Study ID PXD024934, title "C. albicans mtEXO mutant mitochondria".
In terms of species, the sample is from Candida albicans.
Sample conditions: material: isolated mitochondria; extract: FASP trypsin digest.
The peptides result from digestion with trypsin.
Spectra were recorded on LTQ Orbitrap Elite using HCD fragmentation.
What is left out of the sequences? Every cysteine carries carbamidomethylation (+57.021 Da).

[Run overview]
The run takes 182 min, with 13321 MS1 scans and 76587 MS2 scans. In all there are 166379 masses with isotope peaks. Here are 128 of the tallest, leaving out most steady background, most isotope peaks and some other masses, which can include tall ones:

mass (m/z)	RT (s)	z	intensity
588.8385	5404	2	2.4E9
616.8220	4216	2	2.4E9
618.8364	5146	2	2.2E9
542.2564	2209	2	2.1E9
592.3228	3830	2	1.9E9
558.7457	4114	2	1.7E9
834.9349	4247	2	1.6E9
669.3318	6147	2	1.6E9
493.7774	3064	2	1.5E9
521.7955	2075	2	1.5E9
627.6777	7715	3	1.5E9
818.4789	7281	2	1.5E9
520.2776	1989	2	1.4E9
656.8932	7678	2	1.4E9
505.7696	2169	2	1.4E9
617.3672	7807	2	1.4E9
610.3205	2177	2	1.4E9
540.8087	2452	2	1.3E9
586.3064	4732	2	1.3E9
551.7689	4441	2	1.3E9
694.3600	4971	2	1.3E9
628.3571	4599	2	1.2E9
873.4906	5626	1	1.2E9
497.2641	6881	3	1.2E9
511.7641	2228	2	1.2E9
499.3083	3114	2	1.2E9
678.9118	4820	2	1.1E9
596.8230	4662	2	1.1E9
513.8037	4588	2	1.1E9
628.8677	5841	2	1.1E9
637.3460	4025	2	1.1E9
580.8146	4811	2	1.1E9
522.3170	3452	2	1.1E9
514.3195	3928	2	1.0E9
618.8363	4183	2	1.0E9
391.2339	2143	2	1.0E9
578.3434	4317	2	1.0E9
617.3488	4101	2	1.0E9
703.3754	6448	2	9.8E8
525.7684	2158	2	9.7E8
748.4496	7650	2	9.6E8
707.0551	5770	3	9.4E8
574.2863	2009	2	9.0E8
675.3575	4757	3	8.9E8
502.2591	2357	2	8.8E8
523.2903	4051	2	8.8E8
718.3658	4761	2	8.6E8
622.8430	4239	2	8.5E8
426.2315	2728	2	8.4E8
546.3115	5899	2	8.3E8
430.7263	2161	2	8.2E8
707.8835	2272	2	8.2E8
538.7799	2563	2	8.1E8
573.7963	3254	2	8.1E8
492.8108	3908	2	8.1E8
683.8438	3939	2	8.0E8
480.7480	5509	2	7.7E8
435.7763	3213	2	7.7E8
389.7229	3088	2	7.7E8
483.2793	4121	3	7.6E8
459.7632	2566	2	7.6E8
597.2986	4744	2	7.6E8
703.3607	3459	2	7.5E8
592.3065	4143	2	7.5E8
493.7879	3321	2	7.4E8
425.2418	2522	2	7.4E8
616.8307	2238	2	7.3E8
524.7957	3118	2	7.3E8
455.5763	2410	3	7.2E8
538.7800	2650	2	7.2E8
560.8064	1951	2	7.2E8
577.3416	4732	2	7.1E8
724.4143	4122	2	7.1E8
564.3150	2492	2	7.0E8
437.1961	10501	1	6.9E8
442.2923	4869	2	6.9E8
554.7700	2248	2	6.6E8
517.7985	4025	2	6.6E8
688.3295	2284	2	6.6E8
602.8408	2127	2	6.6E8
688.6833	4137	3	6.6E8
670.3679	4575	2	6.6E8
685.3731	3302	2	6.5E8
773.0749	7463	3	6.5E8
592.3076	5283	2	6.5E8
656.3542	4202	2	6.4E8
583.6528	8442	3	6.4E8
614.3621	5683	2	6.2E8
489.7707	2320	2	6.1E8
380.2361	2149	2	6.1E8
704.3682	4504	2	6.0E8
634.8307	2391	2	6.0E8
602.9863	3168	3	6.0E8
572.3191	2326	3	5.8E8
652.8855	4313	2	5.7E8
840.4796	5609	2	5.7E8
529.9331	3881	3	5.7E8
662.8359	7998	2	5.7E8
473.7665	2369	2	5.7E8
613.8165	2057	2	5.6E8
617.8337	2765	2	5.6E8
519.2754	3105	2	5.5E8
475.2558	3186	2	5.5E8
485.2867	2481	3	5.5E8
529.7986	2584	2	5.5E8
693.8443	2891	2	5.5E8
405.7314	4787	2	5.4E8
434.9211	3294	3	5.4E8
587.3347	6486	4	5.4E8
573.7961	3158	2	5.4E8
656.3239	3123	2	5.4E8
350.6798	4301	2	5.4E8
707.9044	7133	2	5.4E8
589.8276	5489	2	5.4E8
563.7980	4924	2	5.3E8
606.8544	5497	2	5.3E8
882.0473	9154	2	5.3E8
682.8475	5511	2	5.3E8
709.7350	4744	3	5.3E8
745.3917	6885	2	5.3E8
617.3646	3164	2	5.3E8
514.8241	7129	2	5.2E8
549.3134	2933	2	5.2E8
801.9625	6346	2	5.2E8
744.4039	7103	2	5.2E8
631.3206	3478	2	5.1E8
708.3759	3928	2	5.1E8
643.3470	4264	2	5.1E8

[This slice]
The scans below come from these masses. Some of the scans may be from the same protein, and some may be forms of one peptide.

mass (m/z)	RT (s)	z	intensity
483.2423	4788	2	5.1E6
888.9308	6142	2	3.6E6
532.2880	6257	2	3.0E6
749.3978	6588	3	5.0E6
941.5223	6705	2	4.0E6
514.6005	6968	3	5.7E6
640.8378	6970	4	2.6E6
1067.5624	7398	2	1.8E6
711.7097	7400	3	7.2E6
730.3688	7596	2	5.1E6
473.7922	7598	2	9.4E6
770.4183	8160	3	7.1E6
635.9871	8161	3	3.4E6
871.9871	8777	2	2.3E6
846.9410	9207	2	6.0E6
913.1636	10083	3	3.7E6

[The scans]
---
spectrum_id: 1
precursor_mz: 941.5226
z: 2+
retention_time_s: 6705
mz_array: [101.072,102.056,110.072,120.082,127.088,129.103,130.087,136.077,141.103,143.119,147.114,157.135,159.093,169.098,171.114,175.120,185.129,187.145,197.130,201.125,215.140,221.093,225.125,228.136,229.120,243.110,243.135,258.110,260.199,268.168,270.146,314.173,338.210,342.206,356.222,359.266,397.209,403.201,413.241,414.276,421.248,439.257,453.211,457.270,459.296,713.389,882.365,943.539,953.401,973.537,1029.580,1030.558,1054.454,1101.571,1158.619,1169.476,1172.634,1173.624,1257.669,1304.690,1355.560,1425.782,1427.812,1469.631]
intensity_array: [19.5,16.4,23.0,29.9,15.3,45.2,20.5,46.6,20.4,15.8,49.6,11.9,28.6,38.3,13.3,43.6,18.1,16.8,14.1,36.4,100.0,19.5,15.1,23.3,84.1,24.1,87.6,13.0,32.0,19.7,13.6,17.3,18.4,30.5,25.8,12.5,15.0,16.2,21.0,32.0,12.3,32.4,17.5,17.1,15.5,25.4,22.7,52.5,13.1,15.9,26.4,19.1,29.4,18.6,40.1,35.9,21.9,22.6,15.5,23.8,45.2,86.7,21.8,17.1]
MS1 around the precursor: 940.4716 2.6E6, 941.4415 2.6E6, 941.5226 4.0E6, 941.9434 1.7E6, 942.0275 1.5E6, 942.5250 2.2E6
Call: ELLTPAVEGTNNALQAIK, high, 99%
Matched peaks:
mz,ion
147.11,y1 +K
260.20,y2 +I
459.30,y4 +QA
1029.58,y10
1158.62,y11 +E
1425.78,y14 +PAV
713.39,y14(2+)
243.14,b2 +EL
356.22,b3 +L
457.27,b4 +T
129.10,y1-H2O
130.09,y1-NH3
225.13,b2-H2O
338.21,b3-H2O
439.26,b4-H2O
102.06,a1
215.14,a2
268.17,internal-PAV
270.15,internal-TPA
397.21,internal-PAVE
101.07,imm. Q

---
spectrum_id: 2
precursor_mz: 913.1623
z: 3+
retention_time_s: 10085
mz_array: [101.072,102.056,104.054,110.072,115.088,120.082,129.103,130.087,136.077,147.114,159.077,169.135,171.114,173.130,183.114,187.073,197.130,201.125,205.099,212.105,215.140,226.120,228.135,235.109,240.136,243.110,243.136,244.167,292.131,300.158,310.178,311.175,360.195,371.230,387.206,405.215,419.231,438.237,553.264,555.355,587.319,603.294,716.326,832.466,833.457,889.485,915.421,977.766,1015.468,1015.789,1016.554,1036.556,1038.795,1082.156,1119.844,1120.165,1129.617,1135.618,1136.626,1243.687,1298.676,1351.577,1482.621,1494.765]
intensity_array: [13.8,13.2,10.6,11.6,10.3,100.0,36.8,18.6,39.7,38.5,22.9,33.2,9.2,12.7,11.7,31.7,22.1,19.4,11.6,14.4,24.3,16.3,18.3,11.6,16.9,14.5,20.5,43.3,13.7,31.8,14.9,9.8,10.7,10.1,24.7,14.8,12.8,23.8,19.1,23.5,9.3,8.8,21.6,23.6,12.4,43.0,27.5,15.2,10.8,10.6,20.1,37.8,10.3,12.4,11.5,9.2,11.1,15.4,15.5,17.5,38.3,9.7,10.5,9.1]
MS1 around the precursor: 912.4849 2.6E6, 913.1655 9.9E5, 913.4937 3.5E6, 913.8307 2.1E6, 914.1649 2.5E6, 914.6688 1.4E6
Call: EKPNFTLSVINPVYVFGPQAFEIK, fairly high, 90%
Matched peaks:
mz,ion
147.11,y1 +K
832.47,y7
889.49,y8 +G
1036.56,y9 +F
1135.62,y10 +V
1298.68,y11 +Y
1016.55,b9
1129.62,b10 +I
1243.69,b11 +N
129.10,y1-H2O
130.09,y1-NH3
371.23,y3-H2O
240.14,b2-H2O
226.12,b4-H2O(2+)
102.06,a1
311.18,internal-NPV
360.20,internal-PVY
101.07,imm. Q
120.08,imm. F
136.08,imm. Y
1136.63,y10+i

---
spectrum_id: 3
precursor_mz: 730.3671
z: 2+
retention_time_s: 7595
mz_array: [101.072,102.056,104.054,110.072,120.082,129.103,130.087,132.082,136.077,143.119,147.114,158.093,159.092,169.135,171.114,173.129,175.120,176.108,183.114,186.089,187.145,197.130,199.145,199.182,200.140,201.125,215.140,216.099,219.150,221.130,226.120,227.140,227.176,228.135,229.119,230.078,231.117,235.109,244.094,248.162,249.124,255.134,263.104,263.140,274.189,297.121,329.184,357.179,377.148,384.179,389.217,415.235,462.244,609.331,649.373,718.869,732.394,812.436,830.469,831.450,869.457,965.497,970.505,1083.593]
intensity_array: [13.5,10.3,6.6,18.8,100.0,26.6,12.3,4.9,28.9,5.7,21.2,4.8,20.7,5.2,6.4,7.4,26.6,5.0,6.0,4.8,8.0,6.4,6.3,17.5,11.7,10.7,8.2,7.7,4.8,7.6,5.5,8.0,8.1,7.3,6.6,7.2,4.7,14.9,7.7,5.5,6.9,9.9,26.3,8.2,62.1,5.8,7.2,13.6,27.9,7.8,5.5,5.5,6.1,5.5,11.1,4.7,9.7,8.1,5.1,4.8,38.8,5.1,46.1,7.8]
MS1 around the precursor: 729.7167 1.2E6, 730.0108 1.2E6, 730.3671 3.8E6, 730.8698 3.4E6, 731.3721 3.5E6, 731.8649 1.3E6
Call: FDNLTGYFIDVR, high, 99%
Matched peaks:
mz,ion
175.12,y1 +R
274.19,y2 +V
389.22,y3 +D
649.37,y5 +FI
812.44,y6 +Y
869.46,y7 +G
970.51,y8 +T
1083.59,y9 +L
263.10,b2 +FD
377.15,b3 +N
158.09,y1-NH3
235.11,a2
187.15,internal-LT-CO
197.13,internal-LT-H2O
200.14,internal-NL-CO
201.13,internal-ID-CO
215.14,internal-LT
228.14,internal-NL
229.12,internal-ID
230.08,internal-DN
329.18,internal-NLT
120.08,imm. F
136.08,imm. Y

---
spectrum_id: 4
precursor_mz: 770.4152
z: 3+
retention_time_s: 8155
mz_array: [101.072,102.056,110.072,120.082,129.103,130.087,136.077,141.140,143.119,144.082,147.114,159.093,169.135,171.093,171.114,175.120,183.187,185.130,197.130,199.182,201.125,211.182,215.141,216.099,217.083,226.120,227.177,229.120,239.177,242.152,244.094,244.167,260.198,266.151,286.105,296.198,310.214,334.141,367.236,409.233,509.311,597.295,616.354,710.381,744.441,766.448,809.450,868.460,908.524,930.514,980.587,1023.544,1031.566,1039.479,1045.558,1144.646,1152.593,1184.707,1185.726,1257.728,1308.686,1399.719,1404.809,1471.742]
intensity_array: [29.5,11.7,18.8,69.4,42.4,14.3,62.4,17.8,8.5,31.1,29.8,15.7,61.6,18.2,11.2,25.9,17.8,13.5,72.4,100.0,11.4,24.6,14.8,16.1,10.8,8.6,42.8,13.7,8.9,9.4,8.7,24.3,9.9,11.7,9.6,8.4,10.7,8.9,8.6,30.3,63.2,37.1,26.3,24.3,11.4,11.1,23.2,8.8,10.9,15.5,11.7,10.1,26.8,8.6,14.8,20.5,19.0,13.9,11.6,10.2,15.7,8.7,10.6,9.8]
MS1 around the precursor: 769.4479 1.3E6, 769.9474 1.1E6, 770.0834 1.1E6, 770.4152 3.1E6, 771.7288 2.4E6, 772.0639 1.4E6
Call: ILTNEDAFFILTGEKPQMLK selected as M+1, medium, 75%; ILTN[Deamidated]EDAFFILTGEKPQMLK, very low, 25%
The extra dalton could be deamidation or an isotope peak.
Matched peaks (first sequence):
mz,ion
147.11,y1 +K
260.20,y2 +L
616.35,y5 +PQM
744.44,y6 +K
930.51,y8 +GE
1031.57,y9 +T
1144.65,y10 +L
1257.73,y11 +I
1404.81,y12 +F
227.18,b2 +IL
129.10,y1-H2O
130.09,y1-NH3
310.21,b3-H2O
199.18,a2
334.14,internal-DAF
101.07,imm. Q
102.06,imm. E
120.08,imm. F

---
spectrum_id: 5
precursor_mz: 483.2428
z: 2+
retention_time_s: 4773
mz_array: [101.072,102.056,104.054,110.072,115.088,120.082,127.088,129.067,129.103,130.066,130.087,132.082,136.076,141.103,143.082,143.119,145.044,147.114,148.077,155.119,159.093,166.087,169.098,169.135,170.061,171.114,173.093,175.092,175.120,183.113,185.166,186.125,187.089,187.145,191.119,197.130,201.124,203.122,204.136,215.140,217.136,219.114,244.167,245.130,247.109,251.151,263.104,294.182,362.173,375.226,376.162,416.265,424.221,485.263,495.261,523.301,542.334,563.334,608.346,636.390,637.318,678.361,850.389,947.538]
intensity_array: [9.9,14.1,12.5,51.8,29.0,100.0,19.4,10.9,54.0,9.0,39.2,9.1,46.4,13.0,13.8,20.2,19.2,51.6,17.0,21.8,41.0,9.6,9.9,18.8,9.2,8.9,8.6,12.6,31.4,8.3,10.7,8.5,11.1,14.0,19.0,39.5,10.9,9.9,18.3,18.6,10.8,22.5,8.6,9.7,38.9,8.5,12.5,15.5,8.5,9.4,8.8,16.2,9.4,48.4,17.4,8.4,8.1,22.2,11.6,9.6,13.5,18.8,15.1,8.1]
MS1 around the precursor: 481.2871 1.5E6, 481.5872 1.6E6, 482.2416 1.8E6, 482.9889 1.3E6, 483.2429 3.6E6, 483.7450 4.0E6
Call: AAWDFVEK, fairly high, 95%
Matched peaks:
mz,ion
147.11,y1 +K
375.23,y3 +VE
637.32,y5 +DF
143.08,b2 +AA
129.10,y1-H2O
130.09,y1-NH3
115.09,a2
362.17,internal-DFV
102.06,imm. E
120.08,imm. F
159.09,imm. W

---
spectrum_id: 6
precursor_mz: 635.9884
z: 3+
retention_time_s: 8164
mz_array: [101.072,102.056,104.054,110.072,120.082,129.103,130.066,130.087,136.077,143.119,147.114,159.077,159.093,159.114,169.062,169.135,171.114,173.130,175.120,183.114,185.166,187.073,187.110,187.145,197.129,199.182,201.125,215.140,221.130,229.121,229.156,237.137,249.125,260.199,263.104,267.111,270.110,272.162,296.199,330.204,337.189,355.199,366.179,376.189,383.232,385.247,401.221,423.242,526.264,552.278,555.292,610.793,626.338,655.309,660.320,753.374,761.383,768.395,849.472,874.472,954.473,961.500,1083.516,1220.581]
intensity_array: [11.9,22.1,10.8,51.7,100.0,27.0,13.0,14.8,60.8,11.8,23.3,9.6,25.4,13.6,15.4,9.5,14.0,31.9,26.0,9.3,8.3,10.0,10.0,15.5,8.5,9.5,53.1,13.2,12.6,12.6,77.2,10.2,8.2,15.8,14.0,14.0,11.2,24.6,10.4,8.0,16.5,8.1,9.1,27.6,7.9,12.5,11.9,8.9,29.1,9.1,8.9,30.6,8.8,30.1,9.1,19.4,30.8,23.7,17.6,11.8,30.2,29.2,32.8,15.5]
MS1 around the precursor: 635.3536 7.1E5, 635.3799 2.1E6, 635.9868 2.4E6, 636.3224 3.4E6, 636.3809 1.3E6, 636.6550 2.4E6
Call: EGTLSVVHEWLESYTR, high, 99%
Matched peaks:
mz,ion
175.12,y1 +R
526.26,y4 +SYT
655.31,y5 +E
768.40,y6 +L
954.47,y7 +W
1083.52,y8 +E
1220.58,y9 +H
610.79,y9(2+)
660.32,y10(2+) +V
753.37,y12(2+) +SV
187.07,b2 +EG
376.19,y6-NH3(2+)
169.06,b2-H2O
270.11,b3-H2O
102.06,a1
159.08,a2
272.16,internal-GTL
366.18,internal-VHE
110.07,imm. H
136.08,imm. Y
159.09,imm. W

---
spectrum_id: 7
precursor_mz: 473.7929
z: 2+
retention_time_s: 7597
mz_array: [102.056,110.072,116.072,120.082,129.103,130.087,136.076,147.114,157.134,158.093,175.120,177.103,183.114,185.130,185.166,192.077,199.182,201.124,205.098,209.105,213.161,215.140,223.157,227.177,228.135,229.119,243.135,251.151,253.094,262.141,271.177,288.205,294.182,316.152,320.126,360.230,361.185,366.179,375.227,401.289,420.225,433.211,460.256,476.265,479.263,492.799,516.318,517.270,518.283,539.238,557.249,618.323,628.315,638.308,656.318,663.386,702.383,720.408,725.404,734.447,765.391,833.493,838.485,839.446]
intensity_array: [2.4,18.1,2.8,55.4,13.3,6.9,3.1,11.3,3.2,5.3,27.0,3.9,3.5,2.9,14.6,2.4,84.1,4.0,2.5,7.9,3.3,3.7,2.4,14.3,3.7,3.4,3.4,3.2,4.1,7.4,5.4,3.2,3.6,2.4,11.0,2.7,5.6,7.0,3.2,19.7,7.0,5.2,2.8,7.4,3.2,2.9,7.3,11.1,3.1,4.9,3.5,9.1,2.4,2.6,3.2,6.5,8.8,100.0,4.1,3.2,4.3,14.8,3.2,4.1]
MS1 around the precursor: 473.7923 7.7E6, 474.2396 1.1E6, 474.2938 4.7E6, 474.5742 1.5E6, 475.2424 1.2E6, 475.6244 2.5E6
Call: LIGFDLLR, high, 99%
Matched peaks:
mz,ion
175.12,y1 +R
288.21,y2 +L
401.29,y3 +L
516.32,y4 +D
663.39,y5 +F
720.41,y6 +G
833.49,y7 +I
227.18,b2 +LI
158.09,y1-NH3
271.18,y2-NH3
199.18,a2
177.10,internal-GF-CO
201.12,internal-DL-CO
205.10,internal-GF
229.12,internal-DL
320.13,internal-GFD
433.21,internal-IGFD
120.08,imm. F

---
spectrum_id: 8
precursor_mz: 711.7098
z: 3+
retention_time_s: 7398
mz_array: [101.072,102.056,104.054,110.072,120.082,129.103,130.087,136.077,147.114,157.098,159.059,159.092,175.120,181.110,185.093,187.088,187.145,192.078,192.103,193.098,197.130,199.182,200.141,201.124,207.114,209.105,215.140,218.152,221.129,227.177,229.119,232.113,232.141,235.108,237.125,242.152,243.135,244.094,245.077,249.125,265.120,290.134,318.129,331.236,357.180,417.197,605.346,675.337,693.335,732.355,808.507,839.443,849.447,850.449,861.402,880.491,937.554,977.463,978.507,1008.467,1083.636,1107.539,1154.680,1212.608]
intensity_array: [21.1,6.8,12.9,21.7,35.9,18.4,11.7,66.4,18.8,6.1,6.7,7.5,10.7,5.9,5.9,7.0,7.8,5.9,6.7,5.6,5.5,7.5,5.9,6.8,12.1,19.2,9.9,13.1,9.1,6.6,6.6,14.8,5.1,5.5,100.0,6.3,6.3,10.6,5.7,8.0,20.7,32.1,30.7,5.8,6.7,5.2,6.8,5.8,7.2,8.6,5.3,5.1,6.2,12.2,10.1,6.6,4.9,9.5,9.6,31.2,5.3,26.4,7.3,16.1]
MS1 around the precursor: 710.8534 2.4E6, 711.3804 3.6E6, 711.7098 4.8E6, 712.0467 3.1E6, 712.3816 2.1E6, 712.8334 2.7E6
Call: TYEDLDQLAFQHIQVIAK selected as M+1, fairly high, 90%
Matched peaks:
mz,ion
147.11,y1 +K
218.15,y2 +A
331.24,y3 +I
808.51,y7
1083.64,y9 +FQ
1154.68,y10 +A
265.12,b2 +TY
129.10,y1-H2O
130.09,y1-NH3
200.14,y2-H2O
201.12,y2-NH3
237.13,a2
357.18,internal-LDQ
101.07,imm. Q
102.06,imm. E
110.07,imm. H
120.08,imm. F
136.08,imm. Y

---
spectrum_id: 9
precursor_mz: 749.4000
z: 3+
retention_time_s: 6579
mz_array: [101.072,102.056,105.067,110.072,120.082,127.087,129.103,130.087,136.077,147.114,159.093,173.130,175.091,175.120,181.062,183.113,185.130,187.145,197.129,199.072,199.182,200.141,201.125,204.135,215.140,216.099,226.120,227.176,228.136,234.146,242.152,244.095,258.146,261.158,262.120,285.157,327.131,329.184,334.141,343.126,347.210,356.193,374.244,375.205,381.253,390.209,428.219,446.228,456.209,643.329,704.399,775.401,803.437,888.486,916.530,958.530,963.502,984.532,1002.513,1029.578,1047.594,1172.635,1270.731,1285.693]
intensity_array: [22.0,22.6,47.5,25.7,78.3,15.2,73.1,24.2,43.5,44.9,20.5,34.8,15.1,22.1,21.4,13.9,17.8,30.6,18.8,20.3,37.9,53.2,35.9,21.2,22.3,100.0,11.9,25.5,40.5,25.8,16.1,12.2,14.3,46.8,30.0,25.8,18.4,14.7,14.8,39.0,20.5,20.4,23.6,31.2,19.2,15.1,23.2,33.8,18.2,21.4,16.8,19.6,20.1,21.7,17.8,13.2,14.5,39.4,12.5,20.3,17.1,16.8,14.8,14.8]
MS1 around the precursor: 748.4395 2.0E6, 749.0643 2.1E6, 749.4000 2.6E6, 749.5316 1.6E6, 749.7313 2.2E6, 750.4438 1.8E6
Call: SQLNTSSEIINGLLNSKPDSK selected as M+1, high, 98%
Matched peaks:
mz,ion
147.11,y1 +K
234.15,y2 +S
175.09,y3(2+) +D
446.23,y4 +P
775.40,y7 +NSK
888.49,y8 +L
1172.64,y11 +NGL
216.10,b2 +SQ
329.18,b3 +L
129.10,y1-H2O
130.09,y1-NH3
428.22,y4-H2O
199.07,b2-NH3
285.16,internal-ING
356.19,internal-QLN
101.07,imm. Q
102.06,imm. E

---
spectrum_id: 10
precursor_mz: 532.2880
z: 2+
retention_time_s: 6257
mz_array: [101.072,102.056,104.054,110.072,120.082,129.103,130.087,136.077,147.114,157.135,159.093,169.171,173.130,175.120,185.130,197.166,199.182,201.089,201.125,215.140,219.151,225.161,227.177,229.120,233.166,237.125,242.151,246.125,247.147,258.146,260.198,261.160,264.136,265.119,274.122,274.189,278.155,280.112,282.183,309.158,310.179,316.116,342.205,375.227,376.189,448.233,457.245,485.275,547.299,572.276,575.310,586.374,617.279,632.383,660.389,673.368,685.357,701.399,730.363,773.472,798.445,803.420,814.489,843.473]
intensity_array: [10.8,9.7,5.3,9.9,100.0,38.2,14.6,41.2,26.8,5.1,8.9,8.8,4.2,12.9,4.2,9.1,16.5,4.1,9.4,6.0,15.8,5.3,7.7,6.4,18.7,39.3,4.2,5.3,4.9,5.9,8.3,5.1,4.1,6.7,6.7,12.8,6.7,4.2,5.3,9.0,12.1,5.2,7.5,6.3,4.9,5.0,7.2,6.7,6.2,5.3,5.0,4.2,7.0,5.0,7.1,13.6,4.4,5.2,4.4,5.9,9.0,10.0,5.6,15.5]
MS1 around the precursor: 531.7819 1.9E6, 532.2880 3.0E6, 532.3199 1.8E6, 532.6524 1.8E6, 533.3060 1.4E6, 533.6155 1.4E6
Call: FLDIAEDLK, high, 99%
Matched peaks:
mz,ion
147.11,y1 +K
260.20,y2 +L
375.23,y3 +D
575.31,y5 +AE
803.42,y7 +DI
261.16,b2 +FL
376.19,b3 +D
129.10,y1-H2O
130.09,y1-NH3
233.17,a2
316.12,internal-AED
342.21,internal-LDI
102.06,imm. E
120.08,imm. F
Apparently also in the isolation window: TYLIDFYK, charge 2, m/z 531.78; its peaks: b2 265.12, y2 310.18, y3 457.25, y4 572.28, y5 685.36, y6 798.45

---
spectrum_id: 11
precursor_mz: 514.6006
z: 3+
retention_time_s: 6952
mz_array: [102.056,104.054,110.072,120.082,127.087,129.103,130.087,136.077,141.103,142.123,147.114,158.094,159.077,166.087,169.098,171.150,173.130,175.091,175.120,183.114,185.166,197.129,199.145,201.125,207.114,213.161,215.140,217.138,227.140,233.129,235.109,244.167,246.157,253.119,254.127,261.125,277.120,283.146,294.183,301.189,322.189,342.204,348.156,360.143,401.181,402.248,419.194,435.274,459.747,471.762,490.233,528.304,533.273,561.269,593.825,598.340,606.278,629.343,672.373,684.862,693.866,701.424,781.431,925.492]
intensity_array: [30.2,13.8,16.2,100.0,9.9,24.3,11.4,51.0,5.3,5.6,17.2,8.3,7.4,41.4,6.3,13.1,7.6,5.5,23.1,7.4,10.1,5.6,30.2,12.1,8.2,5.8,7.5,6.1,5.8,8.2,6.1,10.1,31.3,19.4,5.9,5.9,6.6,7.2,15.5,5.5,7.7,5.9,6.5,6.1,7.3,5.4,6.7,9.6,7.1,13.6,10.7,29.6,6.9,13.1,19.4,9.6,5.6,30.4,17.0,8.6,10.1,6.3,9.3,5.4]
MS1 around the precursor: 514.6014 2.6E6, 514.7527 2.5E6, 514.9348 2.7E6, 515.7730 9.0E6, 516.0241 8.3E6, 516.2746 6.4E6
Call: EEVFASYVRERR selected as M+1, very low, 25%
Matched peaks:
mz,ion
175.12,y1 +R
158.09,y1-NH3
102.06,a1
120.08,imm. F
136.08,imm. Y

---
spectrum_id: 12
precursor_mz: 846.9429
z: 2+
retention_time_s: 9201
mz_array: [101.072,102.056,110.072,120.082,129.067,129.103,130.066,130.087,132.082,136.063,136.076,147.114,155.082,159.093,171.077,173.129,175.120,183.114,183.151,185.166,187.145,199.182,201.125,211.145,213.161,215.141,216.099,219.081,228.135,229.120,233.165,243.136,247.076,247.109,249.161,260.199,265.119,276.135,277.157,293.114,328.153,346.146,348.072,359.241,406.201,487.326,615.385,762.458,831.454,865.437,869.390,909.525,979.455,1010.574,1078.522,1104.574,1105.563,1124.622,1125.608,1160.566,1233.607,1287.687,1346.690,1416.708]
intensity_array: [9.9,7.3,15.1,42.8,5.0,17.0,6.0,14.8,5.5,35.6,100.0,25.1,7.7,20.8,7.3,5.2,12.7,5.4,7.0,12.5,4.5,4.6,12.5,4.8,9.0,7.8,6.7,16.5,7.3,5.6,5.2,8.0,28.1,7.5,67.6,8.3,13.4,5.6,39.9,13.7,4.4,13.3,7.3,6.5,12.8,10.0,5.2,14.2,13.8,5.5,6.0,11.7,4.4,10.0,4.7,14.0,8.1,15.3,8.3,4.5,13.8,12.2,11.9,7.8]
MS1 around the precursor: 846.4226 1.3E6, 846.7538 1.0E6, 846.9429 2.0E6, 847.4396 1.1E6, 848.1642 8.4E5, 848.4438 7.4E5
Call: LYEYNTFFQNLLK, high, 99%
Matched peaks:
mz,ion
147.11,y1 +K
260.20,y2 +L
487.33,y4 +NL
615.39,y5 +Q
762.46,y6 +F
909.53,y7 +F
1010.57,y8 +T
1124.62,y9 +N
1287.69,y10 +Y
1416.71,y11 +E
277.16,b2 +LY
406.20,b3 +E
129.10,y1-H2O
130.09,y1-NH3
249.16,a2
216.10,internal-NT
228.14,internal-NL
265.12,internal-YE-CO
276.14,internal-FQ
293.11,internal-YE
101.07,imm. Q
102.06,imm. E
120.08,imm. F
136.08,imm. Y
Apparently also in the isolation window: DMVLECINNMILAR, charge 2, m/z 846.42; its peaks: y1 175.12, b2 247.08, b3 346.15, y3 359.24, y7 831.45, y9 1104.57

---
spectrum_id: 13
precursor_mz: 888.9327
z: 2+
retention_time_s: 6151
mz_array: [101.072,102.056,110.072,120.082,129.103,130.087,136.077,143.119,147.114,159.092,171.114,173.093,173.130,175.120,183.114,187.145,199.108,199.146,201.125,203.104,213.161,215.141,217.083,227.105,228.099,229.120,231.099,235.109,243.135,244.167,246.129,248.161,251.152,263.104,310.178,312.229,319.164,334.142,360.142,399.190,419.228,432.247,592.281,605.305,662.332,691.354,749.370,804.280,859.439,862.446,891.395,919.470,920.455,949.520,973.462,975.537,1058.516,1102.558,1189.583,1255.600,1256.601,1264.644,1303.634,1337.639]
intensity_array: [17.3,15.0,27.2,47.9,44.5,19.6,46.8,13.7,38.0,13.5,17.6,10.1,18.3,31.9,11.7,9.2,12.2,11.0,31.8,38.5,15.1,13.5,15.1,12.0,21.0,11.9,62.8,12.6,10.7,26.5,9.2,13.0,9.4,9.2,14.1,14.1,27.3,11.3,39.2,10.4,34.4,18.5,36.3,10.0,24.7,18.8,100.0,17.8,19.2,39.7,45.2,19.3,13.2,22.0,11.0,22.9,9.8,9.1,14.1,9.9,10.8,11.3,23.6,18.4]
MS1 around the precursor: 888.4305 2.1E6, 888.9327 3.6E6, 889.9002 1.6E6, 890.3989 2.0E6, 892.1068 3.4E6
Call: TEELNGNVDIVCIGDK selected as M+1, fairly high, 90%
Matched peaks:
mz,ion
147.11,y1 +K
319.16,y3 +GD
432.25,y4 +I
592.28,y5 +C
691.35,y6 +V
919.47,y8 +DI
1189.58,y11 +GNV
1303.63,y12 +N
231.10,b2 +TE
360.14,b3 +E
129.10,y1-H2O
130.09,y1-NH3
203.10,a2
102.06,imm. E

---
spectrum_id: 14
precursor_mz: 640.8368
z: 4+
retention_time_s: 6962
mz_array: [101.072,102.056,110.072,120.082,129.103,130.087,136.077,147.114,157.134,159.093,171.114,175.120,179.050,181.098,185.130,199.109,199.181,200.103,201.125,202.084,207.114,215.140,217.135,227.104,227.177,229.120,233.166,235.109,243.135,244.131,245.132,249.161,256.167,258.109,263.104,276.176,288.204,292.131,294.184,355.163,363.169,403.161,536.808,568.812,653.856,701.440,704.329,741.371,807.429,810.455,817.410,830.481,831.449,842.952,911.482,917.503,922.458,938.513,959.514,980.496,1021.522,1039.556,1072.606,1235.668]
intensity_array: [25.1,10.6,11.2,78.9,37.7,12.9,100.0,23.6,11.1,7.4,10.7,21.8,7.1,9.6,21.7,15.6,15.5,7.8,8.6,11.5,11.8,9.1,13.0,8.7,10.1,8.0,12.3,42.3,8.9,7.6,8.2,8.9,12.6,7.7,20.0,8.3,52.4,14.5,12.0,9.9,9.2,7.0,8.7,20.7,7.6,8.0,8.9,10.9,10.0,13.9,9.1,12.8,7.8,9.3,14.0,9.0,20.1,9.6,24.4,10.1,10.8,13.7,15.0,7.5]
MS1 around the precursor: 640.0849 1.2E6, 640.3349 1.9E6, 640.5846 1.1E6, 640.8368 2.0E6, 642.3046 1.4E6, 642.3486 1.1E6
Call: unknown

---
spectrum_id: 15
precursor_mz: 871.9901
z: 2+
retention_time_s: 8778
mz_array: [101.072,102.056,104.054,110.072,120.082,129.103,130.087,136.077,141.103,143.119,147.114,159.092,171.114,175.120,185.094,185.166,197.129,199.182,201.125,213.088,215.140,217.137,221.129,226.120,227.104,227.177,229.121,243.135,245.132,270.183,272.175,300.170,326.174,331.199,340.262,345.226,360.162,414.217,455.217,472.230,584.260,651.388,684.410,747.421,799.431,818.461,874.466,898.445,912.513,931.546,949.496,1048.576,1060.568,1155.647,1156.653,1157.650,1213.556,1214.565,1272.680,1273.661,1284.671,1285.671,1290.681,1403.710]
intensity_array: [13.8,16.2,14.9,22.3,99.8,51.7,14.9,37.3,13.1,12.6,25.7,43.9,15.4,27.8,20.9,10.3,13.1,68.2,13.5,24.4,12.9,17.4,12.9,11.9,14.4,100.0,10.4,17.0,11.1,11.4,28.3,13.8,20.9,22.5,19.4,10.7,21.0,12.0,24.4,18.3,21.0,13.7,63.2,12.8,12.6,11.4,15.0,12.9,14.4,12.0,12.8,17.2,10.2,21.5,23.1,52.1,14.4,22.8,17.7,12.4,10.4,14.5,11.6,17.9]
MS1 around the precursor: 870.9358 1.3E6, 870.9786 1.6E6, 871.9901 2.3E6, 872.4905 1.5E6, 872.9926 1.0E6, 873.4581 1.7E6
Call: LLIMDPELASATLDLK, high, 99%
Matched peaks:
mz,ion
147.11,y1 +K
747.42,y7
818.46,y8 +A
931.55,y9 +L
1060.57,y10 +E
1157.65,y11 +P
1272.68,y12 +D
1403.71,y13 +M
227.18,b2 +LL
340.26,b3 +I
129.10,y1-H2O
130.09,y1-NH3
199.18,a2
360.16,internal-IMD
455.22,internal-DPEL
102.06,imm. E
104.05,imm. M
Apparently also in the isolation window: GLVWEGSVLDPIEGIR, charge 2, m/z 870.48; its peaks: b2 171.11, y1 175.12, b3 270.18, y3 345.23, y6 684.41, y7 799.43, y8 912.51, y11 1155.65

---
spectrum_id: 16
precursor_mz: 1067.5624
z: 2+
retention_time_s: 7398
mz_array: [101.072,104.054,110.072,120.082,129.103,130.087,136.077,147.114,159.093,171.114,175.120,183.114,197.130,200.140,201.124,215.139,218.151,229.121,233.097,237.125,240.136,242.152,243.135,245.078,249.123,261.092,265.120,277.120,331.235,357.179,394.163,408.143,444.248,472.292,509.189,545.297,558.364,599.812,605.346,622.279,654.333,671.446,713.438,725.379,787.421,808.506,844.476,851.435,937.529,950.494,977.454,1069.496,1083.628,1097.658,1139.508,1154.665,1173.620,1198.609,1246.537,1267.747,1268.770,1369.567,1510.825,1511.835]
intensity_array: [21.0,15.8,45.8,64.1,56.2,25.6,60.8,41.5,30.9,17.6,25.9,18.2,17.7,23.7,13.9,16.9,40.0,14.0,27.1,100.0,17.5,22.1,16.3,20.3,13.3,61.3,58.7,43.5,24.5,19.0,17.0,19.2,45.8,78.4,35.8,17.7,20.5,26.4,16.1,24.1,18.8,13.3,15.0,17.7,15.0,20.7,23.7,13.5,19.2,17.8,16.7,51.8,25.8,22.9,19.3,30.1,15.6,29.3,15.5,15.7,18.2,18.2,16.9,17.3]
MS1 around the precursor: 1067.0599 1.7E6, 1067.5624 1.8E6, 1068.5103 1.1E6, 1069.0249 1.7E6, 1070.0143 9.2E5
Call: TYEDLDQLAFQHIQVIAK selected as M+2, high, 98%
Matched peaks:
mz,ion
147.11,y1 +K
218.15,y2 +A
331.24,y3 +I
558.36,y5 +QV
671.45,y6 +I
808.51,y7 +H
1083.63,y9 +FQ
1154.67,y10 +A
1267.75,y11 +L
1510.83,y13 +DQ
265.12,b2 +TY
394.16,b3 +E
509.19,b4 +D
622.28,b5 +L
129.10,y1-H2O
130.09,y1-NH3
200.14,y2-H2O
201.12,y2-NH3
237.13,a2
357.18,internal-LDQ
408.14,internal-YED
101.07,imm. Q
110.07,imm. H
120.08,imm. F
136.08,imm. Y
1511.84,y13+i

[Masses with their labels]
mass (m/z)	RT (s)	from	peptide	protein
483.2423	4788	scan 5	AAWDFVEK	GRP2
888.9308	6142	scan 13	TEELNGNVDIVCIGDK selected as M+1	ATP3
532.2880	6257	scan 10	FLDIAEDLK	DOA1
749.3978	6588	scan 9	SQLNTSSEIINGLLNSKPDSK selected as M+1	GRP2
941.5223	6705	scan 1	ELLTPAVEGTNNALQAIK	GRP2
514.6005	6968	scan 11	EEVFASYVRERR selected as M+1 (only a guess)	TOM1, if the peptide is right
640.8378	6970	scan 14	unknown	-
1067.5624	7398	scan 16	TYEDLDQLAFQHIQVIAK selected as M+2	SPT6
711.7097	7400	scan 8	TYEDLDQLAFQHIQVIAK selected as M+1	SPT6
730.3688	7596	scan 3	FDNLTGYFIDVR	GRP2
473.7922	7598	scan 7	LIGFDLLR	DOA1
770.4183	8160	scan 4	ILTNEDAFFILTGEKPQMLK selected as M+1 (uncertain)	SPT6
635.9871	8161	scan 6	EGTLSVVHEWLESYTR	SPT6
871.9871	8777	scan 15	LLIMDPELASATLDLK	TOM1
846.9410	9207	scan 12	LYEYNTFFQNLLK	DOA1
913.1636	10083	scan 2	EKPNFTLSVINPVYVFGPQAFEIK	GRP2

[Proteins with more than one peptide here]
- Scans 1, 2, 3, 5 and 9: 5 peptides of Putative NADPH-dependent methylglyoxal reductase GRP2 (GRP2, P83775). These scans cover residues 102-119, 181-212 and 215-247 of its 341 residues.
- Scans 4, 6, 8 and 16: 3 peptides of Transcription elongation factor SPT6 (SPT6, Q3MNT0). These scans cover residues 1069-1088, 1276-1293 and 1306-1321 of its 1401 residues.
- Scans 7, 10 and 12: 3 peptides of Doa1p (DOA1, A0A1D8PEM3). These scans cover residues 554-561, 631-643 and 751-759 of its 761 residues.